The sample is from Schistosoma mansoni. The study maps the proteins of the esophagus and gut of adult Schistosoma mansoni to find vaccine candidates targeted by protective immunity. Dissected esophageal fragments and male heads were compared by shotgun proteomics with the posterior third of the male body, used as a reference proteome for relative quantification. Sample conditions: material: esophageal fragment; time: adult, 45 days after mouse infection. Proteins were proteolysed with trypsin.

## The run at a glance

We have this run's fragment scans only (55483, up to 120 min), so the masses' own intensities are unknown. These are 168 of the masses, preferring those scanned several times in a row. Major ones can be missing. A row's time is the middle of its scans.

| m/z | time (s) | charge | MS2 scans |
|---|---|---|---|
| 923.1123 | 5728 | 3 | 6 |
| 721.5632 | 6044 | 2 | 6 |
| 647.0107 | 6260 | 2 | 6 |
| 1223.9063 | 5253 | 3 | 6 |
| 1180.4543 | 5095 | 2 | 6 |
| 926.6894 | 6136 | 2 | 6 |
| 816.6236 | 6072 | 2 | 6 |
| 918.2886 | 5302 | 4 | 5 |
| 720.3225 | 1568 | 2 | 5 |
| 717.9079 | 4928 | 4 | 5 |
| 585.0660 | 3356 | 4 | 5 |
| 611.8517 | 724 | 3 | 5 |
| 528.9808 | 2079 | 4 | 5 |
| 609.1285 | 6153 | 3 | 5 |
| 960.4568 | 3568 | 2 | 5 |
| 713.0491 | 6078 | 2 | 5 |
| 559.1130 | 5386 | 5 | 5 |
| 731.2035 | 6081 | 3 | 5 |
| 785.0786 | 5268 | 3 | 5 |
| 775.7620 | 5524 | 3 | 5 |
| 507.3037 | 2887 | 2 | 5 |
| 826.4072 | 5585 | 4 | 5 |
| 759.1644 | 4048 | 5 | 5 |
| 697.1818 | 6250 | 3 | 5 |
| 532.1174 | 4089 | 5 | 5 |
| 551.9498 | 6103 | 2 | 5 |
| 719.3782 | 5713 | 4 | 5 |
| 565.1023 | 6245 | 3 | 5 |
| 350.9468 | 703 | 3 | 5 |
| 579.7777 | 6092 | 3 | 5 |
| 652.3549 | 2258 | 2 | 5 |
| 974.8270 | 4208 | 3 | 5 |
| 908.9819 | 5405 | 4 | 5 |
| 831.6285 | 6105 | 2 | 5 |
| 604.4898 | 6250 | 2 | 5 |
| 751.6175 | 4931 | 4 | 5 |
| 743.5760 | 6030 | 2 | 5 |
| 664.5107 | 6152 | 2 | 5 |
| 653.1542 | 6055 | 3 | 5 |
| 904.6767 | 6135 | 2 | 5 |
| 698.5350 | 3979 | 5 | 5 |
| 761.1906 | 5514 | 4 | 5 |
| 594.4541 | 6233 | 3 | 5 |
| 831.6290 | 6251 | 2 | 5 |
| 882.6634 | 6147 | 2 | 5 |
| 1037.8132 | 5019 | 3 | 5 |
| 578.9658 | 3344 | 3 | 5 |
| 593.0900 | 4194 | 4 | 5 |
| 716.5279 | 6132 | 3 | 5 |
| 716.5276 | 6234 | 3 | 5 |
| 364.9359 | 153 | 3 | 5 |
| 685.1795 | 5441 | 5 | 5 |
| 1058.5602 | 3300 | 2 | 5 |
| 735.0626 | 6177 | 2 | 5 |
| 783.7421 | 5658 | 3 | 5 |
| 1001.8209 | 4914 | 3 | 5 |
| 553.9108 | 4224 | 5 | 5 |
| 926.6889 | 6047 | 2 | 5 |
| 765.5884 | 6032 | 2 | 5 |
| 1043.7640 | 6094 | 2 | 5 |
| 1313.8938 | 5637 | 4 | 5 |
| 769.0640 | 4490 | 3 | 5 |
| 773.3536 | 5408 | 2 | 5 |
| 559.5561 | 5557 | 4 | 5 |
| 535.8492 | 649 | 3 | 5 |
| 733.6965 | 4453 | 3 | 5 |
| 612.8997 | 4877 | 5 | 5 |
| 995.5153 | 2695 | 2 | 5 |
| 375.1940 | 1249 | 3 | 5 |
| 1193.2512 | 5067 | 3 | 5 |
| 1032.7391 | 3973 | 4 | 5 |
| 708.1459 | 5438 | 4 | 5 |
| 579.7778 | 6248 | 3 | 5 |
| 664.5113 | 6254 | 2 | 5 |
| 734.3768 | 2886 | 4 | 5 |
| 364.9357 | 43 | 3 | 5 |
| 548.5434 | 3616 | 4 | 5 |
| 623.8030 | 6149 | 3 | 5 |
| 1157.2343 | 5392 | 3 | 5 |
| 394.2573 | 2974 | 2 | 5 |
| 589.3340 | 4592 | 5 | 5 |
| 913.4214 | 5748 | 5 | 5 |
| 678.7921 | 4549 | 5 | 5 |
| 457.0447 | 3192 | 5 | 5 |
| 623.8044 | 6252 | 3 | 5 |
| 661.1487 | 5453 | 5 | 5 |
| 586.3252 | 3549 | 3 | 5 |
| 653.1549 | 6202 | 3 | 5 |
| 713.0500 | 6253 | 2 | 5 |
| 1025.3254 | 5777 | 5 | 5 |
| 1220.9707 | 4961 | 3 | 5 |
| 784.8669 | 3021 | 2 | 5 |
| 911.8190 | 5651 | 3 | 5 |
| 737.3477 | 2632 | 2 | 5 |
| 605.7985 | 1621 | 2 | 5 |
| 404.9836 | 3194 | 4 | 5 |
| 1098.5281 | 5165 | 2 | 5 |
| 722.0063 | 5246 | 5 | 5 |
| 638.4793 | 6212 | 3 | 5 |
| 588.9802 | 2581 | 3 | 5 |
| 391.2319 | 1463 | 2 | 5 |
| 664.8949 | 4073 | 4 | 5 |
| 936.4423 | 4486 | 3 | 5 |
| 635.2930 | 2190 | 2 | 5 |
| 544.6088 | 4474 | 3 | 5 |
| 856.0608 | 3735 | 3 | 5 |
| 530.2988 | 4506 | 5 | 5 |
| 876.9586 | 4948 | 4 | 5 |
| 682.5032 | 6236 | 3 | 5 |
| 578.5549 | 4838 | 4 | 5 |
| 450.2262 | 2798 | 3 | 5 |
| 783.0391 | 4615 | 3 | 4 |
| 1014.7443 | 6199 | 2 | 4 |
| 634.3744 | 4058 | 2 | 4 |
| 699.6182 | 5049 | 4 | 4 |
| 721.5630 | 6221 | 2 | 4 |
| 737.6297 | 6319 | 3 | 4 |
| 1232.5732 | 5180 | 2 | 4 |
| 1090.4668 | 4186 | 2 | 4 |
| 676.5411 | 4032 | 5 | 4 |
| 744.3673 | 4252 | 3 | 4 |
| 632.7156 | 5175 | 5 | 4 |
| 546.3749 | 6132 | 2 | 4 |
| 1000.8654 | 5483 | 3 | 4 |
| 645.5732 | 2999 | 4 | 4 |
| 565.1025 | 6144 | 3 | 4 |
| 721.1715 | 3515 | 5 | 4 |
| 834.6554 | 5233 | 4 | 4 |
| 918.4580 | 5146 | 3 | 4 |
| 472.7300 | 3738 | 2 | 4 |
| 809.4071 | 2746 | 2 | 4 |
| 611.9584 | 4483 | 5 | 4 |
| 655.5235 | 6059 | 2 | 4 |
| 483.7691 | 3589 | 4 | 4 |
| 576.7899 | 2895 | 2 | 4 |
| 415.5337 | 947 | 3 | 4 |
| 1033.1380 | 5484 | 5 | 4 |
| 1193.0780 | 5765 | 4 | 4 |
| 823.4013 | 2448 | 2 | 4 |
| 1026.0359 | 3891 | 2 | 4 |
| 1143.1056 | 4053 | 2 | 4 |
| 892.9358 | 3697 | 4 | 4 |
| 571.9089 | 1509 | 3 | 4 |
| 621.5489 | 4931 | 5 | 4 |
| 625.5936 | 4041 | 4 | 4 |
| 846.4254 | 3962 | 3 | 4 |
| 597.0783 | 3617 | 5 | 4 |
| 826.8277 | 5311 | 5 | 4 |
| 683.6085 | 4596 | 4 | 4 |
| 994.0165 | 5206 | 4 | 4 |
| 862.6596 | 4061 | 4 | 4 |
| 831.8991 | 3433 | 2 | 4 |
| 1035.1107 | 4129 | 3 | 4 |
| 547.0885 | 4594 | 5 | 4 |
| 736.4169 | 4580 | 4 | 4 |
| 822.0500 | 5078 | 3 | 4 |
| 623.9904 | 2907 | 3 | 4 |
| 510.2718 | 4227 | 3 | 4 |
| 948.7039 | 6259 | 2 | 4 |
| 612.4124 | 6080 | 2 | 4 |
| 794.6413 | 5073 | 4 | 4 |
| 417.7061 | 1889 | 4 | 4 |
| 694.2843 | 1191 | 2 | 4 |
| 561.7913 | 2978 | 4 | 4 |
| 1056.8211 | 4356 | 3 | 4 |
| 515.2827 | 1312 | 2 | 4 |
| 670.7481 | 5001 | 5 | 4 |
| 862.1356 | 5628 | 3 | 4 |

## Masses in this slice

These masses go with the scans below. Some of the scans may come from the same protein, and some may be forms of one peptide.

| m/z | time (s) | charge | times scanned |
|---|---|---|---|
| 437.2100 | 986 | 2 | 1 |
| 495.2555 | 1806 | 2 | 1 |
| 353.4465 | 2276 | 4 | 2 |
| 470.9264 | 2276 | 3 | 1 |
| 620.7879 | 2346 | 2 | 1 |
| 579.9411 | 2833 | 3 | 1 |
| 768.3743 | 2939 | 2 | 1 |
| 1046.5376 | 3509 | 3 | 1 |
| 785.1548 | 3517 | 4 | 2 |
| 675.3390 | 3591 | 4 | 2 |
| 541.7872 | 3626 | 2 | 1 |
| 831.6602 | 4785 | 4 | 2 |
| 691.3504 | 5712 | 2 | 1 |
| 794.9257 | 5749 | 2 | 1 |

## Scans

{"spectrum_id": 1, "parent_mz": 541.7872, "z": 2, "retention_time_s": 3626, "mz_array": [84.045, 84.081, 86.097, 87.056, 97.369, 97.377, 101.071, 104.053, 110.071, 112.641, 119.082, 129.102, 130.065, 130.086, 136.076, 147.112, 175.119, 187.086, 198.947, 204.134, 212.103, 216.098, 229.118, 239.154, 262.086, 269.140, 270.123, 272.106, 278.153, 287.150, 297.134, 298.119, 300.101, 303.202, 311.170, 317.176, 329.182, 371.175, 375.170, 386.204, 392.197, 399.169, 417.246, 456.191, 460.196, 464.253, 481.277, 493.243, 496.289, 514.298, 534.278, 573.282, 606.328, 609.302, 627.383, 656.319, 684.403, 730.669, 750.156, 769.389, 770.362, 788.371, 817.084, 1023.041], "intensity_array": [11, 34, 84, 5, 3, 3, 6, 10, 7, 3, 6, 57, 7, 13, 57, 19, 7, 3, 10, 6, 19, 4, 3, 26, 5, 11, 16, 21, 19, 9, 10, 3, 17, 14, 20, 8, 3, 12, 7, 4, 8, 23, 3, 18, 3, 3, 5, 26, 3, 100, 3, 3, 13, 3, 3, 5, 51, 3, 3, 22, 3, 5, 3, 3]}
Rank 1: C(+39.99)GVVGLPNVGK (leaning)
From: Obg-like ATPase 1 (G4VSL7), if the peptide is right
Identified fragments: imm K-17 84.081, imm L/I 86.097, imm N 87.056, y1-18 129.102, y1-17 130.086, y1 147.112, y2 204.134, PN internal 212.103, a3 272.106, b3 300.101, y3 303.202, PNV internal 311.170, a4 371.175, b4 399.169, y4 417.246, b5 456.191, y5 514.298, y6 627.383, y7 684.403

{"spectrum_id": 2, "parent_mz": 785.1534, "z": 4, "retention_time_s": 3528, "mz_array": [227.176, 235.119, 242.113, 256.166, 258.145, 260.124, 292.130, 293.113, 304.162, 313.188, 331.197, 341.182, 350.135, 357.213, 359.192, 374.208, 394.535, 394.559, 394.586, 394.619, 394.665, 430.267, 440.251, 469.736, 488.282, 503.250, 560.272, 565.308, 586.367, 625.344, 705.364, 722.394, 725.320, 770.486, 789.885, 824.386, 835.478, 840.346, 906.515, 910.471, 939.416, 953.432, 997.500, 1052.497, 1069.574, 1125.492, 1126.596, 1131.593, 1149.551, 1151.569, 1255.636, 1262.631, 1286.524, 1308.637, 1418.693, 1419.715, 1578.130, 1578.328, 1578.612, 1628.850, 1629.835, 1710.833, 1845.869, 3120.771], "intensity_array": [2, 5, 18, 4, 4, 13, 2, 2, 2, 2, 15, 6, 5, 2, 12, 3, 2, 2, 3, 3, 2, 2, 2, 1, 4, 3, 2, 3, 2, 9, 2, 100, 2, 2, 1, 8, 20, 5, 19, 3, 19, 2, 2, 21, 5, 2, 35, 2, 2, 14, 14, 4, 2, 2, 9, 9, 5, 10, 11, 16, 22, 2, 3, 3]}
Rank 1: TTGVVLDSGDGVTHAVPIYEGYALPHAIER (fairly confident)
From: Actin, putative (G4LW08)
Identified fragments: PH internal 235.119, b3-18 242.113, GVV internal 256.166, TGV internal 258.145, b3 260.124, GYA internal 292.130, YE internal 293.113, y2 304.162, a4 331.197, b4-18 341.182, YEG internal 350.135, TGVV internal 357.213, b4 359.192, PIY internal 374.208, b5-18 440.251, y4 488.282, PIYE internal 503.250, PIYEG internal 560.272, y5 625.344, y6-17 705.364, y6 722.394, y7 835.478, y8 906.515, b20-18^2+ 997.500, y9 1069.574, y10 1126.596, y11 1255.636, y12 1418.693, y14 1628.850

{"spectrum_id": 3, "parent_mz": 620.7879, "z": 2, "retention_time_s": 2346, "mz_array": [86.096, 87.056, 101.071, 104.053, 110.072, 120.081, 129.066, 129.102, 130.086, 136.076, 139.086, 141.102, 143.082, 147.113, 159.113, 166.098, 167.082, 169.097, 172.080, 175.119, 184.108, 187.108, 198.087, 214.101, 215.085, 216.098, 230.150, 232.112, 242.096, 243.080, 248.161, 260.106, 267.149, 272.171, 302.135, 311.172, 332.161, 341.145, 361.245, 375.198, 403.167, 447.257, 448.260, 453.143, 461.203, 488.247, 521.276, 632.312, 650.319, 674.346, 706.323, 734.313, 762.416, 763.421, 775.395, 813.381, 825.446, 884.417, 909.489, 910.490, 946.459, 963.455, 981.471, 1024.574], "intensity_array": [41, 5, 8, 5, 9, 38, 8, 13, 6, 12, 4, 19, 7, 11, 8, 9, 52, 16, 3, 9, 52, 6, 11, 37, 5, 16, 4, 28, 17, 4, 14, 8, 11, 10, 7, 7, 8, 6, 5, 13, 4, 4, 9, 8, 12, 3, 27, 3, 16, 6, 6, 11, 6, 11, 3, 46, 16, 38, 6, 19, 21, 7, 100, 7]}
Rank 1: QMPAYEC(+57.02)LTK (confident)
From: Obg-like ATPase 1 (G4VSL7)
Identified fragments: imm L/I 86.096, a1 101.071, imm M 104.053, y1-18 129.102, y1-17 130.086, imm Y 136.076, PA-28 internal 141.102, y1 147.113, PA internal 169.097, y2-18 230.150, a2 232.112, b2-18 242.096, b2-17 243.080, y2 248.161, b2 260.106, PAY internal 332.161, y3 361.245, EC(+57.02)L internal 403.167, YEC(+57.02) internal 453.143, PAYE internal 461.203, y4 521.276, y5-18 632.312, y5 650.319, PAYEC(+57.02)L internal 734.313, y6 813.381, y7 884.417, y8-18 963.455, y8 981.471

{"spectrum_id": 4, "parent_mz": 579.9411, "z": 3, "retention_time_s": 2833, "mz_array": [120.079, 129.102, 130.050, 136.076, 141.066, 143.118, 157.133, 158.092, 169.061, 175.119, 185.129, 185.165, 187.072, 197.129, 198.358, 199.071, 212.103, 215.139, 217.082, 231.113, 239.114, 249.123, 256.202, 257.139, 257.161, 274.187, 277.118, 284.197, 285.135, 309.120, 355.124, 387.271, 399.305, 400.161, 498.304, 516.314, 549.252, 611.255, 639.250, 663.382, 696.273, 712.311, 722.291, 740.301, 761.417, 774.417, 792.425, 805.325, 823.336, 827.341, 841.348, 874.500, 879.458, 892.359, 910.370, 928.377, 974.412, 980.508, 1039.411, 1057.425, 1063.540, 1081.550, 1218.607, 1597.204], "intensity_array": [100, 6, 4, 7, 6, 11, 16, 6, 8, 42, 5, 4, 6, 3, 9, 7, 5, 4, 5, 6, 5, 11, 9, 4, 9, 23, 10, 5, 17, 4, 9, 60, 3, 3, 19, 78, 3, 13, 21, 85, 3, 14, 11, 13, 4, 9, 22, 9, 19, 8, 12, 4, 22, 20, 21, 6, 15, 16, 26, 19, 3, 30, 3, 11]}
Rank 1: EGADFHTTSEFEIVR (confident)
From: Actin, putative (G4LW08)
Identified fragments: imm F 120.079, y1-17 158.092, b2-18 169.061, y1 175.119, b2 187.072, SE-18 internal 199.071, SE internal 217.082, HT internal 239.114, EF-28 internal 249.123, FH-28 internal 257.139, y2-17 257.161, y2 274.187, EF internal 277.118, FH internal 285.135, b4-18 355.124, y3 387.271, DFH internal 400.161, y4-18 498.304, y4 516.314, b6-18 639.250, y5 663.382, b7-18 740.301, y6-18 774.417, y6 792.425, b8-18 841.348, y7 879.458, b9-18 928.377, y8 980.508, b10-18 1057.425, y9-18 1063.540, y9 1081.550, y10 1218.607
Another precursor seems to contribute: ALFDYADTDK (2+), giving b2 185.129, y5 549.252, y6 712.311, y7 827.341, y8 974.412

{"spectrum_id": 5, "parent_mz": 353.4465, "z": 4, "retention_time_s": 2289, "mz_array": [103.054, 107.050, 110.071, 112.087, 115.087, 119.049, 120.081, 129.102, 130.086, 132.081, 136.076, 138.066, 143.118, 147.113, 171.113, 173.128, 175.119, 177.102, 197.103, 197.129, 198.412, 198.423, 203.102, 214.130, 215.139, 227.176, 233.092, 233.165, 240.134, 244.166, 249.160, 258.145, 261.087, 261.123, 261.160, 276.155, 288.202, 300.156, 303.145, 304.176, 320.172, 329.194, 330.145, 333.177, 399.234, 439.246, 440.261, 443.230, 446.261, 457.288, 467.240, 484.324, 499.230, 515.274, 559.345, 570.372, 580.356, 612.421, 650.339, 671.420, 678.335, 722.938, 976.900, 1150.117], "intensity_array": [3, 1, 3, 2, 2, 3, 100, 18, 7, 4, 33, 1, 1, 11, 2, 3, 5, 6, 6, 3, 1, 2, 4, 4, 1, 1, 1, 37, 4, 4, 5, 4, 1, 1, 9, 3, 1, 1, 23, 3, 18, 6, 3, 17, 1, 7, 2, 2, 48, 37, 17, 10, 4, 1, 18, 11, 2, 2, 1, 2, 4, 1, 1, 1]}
Rank 1: YRFPNYIGRPK (confident)
From: Actin, putative (G4LW08)
Identified fragments: imm R-17 112.087, imm F 120.081, y1-18 129.102, y1-17 130.086, imm Y 136.076, IG-28 internal 143.118, y1 147.113, IG internal 171.113, GR internal 214.130, y2 244.166, b2-17 303.145, RF internal 304.176, b2 320.172, a3 439.246, y4-17 440.261, y4 457.288, b3 467.240, RFPN internal 515.274, y5 570.372, a5 650.339, b5 678.335

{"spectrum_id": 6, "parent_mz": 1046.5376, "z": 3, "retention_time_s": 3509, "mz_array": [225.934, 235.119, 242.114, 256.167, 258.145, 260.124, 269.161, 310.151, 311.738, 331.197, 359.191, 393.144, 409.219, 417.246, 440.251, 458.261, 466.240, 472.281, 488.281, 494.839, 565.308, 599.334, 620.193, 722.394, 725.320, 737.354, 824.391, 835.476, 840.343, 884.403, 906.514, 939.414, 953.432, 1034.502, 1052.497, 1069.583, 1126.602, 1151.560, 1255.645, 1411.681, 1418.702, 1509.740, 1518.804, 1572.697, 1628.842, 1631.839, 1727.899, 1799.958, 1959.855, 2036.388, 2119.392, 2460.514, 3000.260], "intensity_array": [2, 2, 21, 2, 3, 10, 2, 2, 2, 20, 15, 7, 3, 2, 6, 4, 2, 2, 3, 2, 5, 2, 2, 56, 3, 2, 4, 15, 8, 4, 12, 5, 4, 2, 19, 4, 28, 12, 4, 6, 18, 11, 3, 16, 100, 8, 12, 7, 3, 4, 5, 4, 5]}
The same neutral mass as scan 2, at another charge and at about the same time. The peaks in common include scan 2's y6, y7, y8, y9, y10, y11, y12 and y14.
Rank 1: TTGVVLDSGDGVTHAVPIYEGYALPHAIER (confident)
From: Actin, putative (G4LW08)
Identified fragments: PH internal 235.119, b3-18 242.114, GVV internal 256.167, TGV internal 258.145, b3 260.124, THA internal 310.151, a4 331.197, b4 359.191, VTHA internal 409.219, y3 417.246, b5-18 440.251, b5 458.261, y4 488.281, y6 722.394, y7 835.476, y8 906.514, y9 1069.583, y10 1126.602, y11 1255.645, y12 1418.702, b16 1509.740, y14 1628.842, y15 1727.899

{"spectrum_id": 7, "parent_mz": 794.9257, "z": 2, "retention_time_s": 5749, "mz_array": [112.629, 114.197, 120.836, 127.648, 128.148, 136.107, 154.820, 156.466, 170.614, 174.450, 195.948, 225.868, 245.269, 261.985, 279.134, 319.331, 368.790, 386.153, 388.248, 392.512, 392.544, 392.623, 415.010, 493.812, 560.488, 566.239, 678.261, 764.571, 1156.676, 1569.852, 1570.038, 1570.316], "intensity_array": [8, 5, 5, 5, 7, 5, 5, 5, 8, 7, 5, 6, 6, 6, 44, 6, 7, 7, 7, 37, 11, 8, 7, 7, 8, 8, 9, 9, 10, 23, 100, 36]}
Rank 1: FTSETKVDHKQLR (tentative)
From: ATP-binding cassette sub-family A member 3-like (A0A5K4F0I9), if the peptide is right
Identified fragments: b5 566.239

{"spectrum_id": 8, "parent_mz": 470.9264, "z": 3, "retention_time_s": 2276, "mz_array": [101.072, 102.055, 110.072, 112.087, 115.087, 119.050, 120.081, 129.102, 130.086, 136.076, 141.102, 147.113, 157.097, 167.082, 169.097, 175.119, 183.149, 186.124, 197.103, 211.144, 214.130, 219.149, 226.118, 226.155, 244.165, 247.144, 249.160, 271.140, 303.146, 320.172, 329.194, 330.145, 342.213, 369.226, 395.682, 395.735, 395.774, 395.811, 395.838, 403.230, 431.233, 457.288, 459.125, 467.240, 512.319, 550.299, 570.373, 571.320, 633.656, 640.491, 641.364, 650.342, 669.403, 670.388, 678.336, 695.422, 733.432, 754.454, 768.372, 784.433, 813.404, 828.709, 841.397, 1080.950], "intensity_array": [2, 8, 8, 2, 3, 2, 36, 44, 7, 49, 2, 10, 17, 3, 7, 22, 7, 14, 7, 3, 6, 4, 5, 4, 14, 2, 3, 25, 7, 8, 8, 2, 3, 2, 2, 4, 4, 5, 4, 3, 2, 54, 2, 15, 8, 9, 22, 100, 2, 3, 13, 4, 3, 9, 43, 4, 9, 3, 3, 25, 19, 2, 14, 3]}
Same neutral mass as scan 5, in a different charge state and at about the same time. Shared peaks include that scan's b2, b3, b5, y1, y2, y4 and y5.
Rank 1: YRFPNYIGRPK (confident)
From: Actin, putative (G4LW08)
Identified fragments: imm R-17 112.087, imm F 120.081, y1-18 129.102, y1-17 130.086, imm Y 136.076, y1 147.113, y2-18 226.155, y2 244.165, b2-17 303.146, b2 320.172, y4 457.288, b3 467.240, y5 570.373, a5 650.342, b5 678.336, y6 733.432, a6 813.404, b6 841.397
Another precursor seems to contribute: GVNVPALDR (2+), giving b2 157.097, y1 175.119, b3 271.140, y3 403.230, y5 571.320, y6 670.388, y7 784.433

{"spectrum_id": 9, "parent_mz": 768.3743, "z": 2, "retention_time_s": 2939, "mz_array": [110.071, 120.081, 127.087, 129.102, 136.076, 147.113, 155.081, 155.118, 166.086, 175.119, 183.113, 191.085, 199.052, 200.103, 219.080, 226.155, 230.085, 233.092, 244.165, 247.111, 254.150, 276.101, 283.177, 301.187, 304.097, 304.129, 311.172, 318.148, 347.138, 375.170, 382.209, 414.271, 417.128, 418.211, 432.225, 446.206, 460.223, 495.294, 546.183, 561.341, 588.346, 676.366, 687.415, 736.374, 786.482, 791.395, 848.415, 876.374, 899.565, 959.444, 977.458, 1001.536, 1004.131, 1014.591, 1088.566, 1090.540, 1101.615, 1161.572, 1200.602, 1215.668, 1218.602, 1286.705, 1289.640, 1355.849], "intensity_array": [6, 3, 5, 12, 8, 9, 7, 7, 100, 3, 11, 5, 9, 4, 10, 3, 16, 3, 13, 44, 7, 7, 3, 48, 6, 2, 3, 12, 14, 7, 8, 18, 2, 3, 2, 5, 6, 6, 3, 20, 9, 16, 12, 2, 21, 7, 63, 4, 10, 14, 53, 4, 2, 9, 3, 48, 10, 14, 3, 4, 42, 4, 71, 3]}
Rank 1: VM(+15.99)AGALEGDDFIGPK (confident)
From: Actin, putative (G4LW08)
Identified fragments: imm F 120.081, GP-28 internal 127.087, y1-18 129.102, y1 147.113, GP internal 155.081, b2-64 183.113, M(+15.99)A-28 internal 191.085, AGA internal 200.103, M(+15.99)A internal 219.080, y2-18 226.155, y2 244.165, b2 247.111, b3-64 254.150, M(+15.99)AG internal 276.101, y3-18 283.177, y3 301.187, b4-64 311.172, b3 318.148, M(+15.99)AGA internal 347.138, b4 375.170, b5-64 382.209, y4 414.271, EGDD internal 417.128, a5 418.211, b5 446.206, b6-64 495.294, y5 561.341, y6 676.366, prec-64^2+ 736.374, y7 791.395, y8 848.415, y9-18 959.444, y9 977.458, y10 1090.540, y11 1161.572, y12 1218.602, y13 1289.640

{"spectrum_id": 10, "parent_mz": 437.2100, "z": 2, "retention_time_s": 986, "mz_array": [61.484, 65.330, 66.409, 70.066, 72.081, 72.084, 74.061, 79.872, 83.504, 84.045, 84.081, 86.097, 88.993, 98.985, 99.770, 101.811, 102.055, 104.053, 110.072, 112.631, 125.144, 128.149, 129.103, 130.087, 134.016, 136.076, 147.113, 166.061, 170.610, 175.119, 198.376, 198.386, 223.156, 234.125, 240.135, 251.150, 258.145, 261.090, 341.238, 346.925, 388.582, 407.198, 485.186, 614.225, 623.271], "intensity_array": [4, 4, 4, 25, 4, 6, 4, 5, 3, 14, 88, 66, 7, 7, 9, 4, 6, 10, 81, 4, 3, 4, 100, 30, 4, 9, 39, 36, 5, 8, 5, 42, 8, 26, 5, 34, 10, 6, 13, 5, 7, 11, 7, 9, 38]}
Rank 1: IHTDMEK (leaning)
From: Obg-like ATPase 1 (G4VSL7), if the peptide is right
Identified fragments: imm T 74.061, imm E-18 84.045, imm K-17 84.081, imm L/I 86.097, imm E 102.055, imm M 104.053, imm H 110.072, y1-18 129.103, y1-17 130.087, y1 147.113, a2 223.156, b2 251.150, y2-18 258.145, y3 407.198, y5 623.271

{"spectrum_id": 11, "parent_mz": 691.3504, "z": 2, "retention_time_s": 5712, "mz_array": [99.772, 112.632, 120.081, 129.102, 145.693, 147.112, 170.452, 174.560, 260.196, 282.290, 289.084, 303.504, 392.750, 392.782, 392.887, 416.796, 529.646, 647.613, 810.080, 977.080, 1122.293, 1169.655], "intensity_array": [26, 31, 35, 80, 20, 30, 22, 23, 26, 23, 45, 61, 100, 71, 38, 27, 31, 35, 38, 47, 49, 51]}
Rank 1: no reliable match

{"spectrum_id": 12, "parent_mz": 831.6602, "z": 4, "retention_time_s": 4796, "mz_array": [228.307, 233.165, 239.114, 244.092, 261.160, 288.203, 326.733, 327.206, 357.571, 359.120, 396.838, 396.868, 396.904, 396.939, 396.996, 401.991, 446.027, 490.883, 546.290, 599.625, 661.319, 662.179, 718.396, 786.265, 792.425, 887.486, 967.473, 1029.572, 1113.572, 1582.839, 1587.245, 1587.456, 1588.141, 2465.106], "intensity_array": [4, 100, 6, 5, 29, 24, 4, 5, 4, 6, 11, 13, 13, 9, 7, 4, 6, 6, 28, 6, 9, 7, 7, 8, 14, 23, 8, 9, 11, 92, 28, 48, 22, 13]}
Rank 1: LFENEDITHIEGDIDPVRDLDIIDEELR (tentative)
From: Obg-like ATPase 1 (G4VSL7), if the peptide is right
Identified fragments: a2 233.165, TH internal 239.114, EN internal 244.092, b2 261.160, y2 288.203, NED internal 359.120, y4 546.290, y5 661.319, y7 887.486, y13 1582.839

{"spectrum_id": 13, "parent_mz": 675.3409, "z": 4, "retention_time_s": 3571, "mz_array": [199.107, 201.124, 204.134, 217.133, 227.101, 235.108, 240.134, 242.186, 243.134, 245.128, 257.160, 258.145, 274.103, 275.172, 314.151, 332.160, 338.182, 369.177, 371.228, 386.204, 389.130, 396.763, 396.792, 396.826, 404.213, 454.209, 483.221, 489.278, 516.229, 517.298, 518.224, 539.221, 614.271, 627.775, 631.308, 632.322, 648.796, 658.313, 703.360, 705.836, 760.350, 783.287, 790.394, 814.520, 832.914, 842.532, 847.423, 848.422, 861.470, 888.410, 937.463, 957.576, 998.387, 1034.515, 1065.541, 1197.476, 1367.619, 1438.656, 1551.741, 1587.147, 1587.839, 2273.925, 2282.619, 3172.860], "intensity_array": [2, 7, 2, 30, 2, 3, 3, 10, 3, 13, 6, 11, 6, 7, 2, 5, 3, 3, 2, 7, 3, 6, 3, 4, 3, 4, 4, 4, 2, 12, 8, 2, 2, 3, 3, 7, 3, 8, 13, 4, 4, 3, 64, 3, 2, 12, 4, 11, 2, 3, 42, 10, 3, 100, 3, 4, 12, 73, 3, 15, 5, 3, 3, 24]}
Rank 1: IKEWVDEHDSGAAIIPFSADLEQK (confident)
From: Obg-like ATPase 1 (G4VSL7)
Identified fragments: PF-28 internal 217.133, FS internal 235.108, b2 242.186, LE internal 243.134, PF internal 245.128, y2-18 257.160, y2-17 258.145, SAD internal 274.103, y2 275.172, PFS-18 internal 314.151, PFS internal 332.160, b3 371.228, b6^2+ 386.204, y3 404.213, y4 517.298, PFSAD internal 518.224, PFSADL internal 631.308, y5 632.322, b11^2+ 648.796, y6 703.360, y7 790.394, b15^2+ 832.914, y8 937.463, y9 1034.515, b12 1367.619, b13 1438.656, b14 1551.741

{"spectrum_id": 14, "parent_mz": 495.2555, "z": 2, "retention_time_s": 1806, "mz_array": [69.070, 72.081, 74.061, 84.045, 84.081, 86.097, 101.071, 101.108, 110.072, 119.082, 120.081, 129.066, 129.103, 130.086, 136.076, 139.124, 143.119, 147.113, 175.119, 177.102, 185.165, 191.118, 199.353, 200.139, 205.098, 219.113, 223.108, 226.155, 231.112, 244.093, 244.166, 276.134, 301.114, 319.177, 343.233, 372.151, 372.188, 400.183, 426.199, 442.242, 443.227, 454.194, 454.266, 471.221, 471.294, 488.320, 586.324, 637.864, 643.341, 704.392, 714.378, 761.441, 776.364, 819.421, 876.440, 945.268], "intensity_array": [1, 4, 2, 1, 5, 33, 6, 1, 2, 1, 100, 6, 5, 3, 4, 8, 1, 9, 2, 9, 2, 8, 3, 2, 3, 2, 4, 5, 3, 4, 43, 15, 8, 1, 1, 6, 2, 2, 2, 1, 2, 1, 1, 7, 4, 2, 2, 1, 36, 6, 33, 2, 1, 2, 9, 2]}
Rank 1: AGFAGDQVPK (confident)
From: Actin, putative (G4LW08)
Identified fragments: imm V 72.081, imm Q-17 84.045, imm K-17 84.081, a2 101.071, imm K 101.108, imm F 120.081, b2 129.066, y1-18 129.103, y1-17 130.086, y1 147.113, GF-28 internal 177.102, FA-28 internal 191.118, GF internal 205.098, FA internal 219.113, y2-18 226.155, DQ internal 244.093, y2 244.166, b3 276.134, GDQ internal 301.114, y3 343.233, AGDQ internal 372.151, GDQV internal 400.183, y4-17 454.266, y4 471.294, y5 586.324, y6 643.341, y7 714.378

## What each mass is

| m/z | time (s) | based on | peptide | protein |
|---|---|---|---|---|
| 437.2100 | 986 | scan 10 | IHTDMEK (uncertain) | Obg-like ATPase 1 (G4VSL7), if the peptide is right |
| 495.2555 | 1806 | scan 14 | AGFAGDQVPK | Actin, putative (G4LW08) |
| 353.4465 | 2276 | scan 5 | YRFPNYIGRPK | Actin, putative (G4LW08) |
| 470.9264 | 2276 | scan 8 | YRFPNYIGRPK | Actin, putative (G4LW08) |
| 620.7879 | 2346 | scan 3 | QMPAYEC(+57.02)LTK | Obg-like ATPase 1 (G4VSL7) |
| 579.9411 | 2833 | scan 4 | EGADFHTTSEFEIVR | Actin, putative (G4LW08) |
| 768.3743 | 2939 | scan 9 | VM(+15.99)AGALEGDDFIGPK | Actin, putative (G4LW08) |
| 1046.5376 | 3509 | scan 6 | TTGVVLDSGDGVTHAVPIYEGYALPHAIER | Actin, putative (G4LW08) |
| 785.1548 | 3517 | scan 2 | TTGVVLDSGDGVTHAVPIYEGYALPHAIER | Actin, putative (G4LW08) |
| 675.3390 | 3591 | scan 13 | IKEWVDEHDSGAAIIPFSADLEQK | Obg-like ATPase 1 (G4VSL7) |
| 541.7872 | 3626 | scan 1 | C(+39.99)GVVGLPNVGK (uncertain) | Obg-like ATPase 1 (G4VSL7), if the peptide is right |
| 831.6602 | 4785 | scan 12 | LFENEDITHIEGDIDPVRDLDIIDEELR (uncertain) | Obg-like ATPase 1 (G4VSL7), if the peptide is right |
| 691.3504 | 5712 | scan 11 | unknown | - |
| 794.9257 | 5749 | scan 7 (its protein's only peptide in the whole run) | FTSETKVDHKQLR (only a guess) | ATP-binding cassette sub-family A member 3-like (A0A5K4F0I9), if the peptide is right (rests on one peptide) |

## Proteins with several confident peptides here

- Scans 2, 4, 5, 6, 8, 9 and 14: 5 peptides of Actin, putative (G4LW08). These scans cover residues 23-43, 47-61, 153-182 and 201-215 of its 375 residues.
- Scans 3 and 13: 2 peptides of Obg-like ATPase 1 (G4VSL7). These scans cover residues 178-187 and 245-268 of its 396 residues. Scans 1, 10 and 12 may belong here too.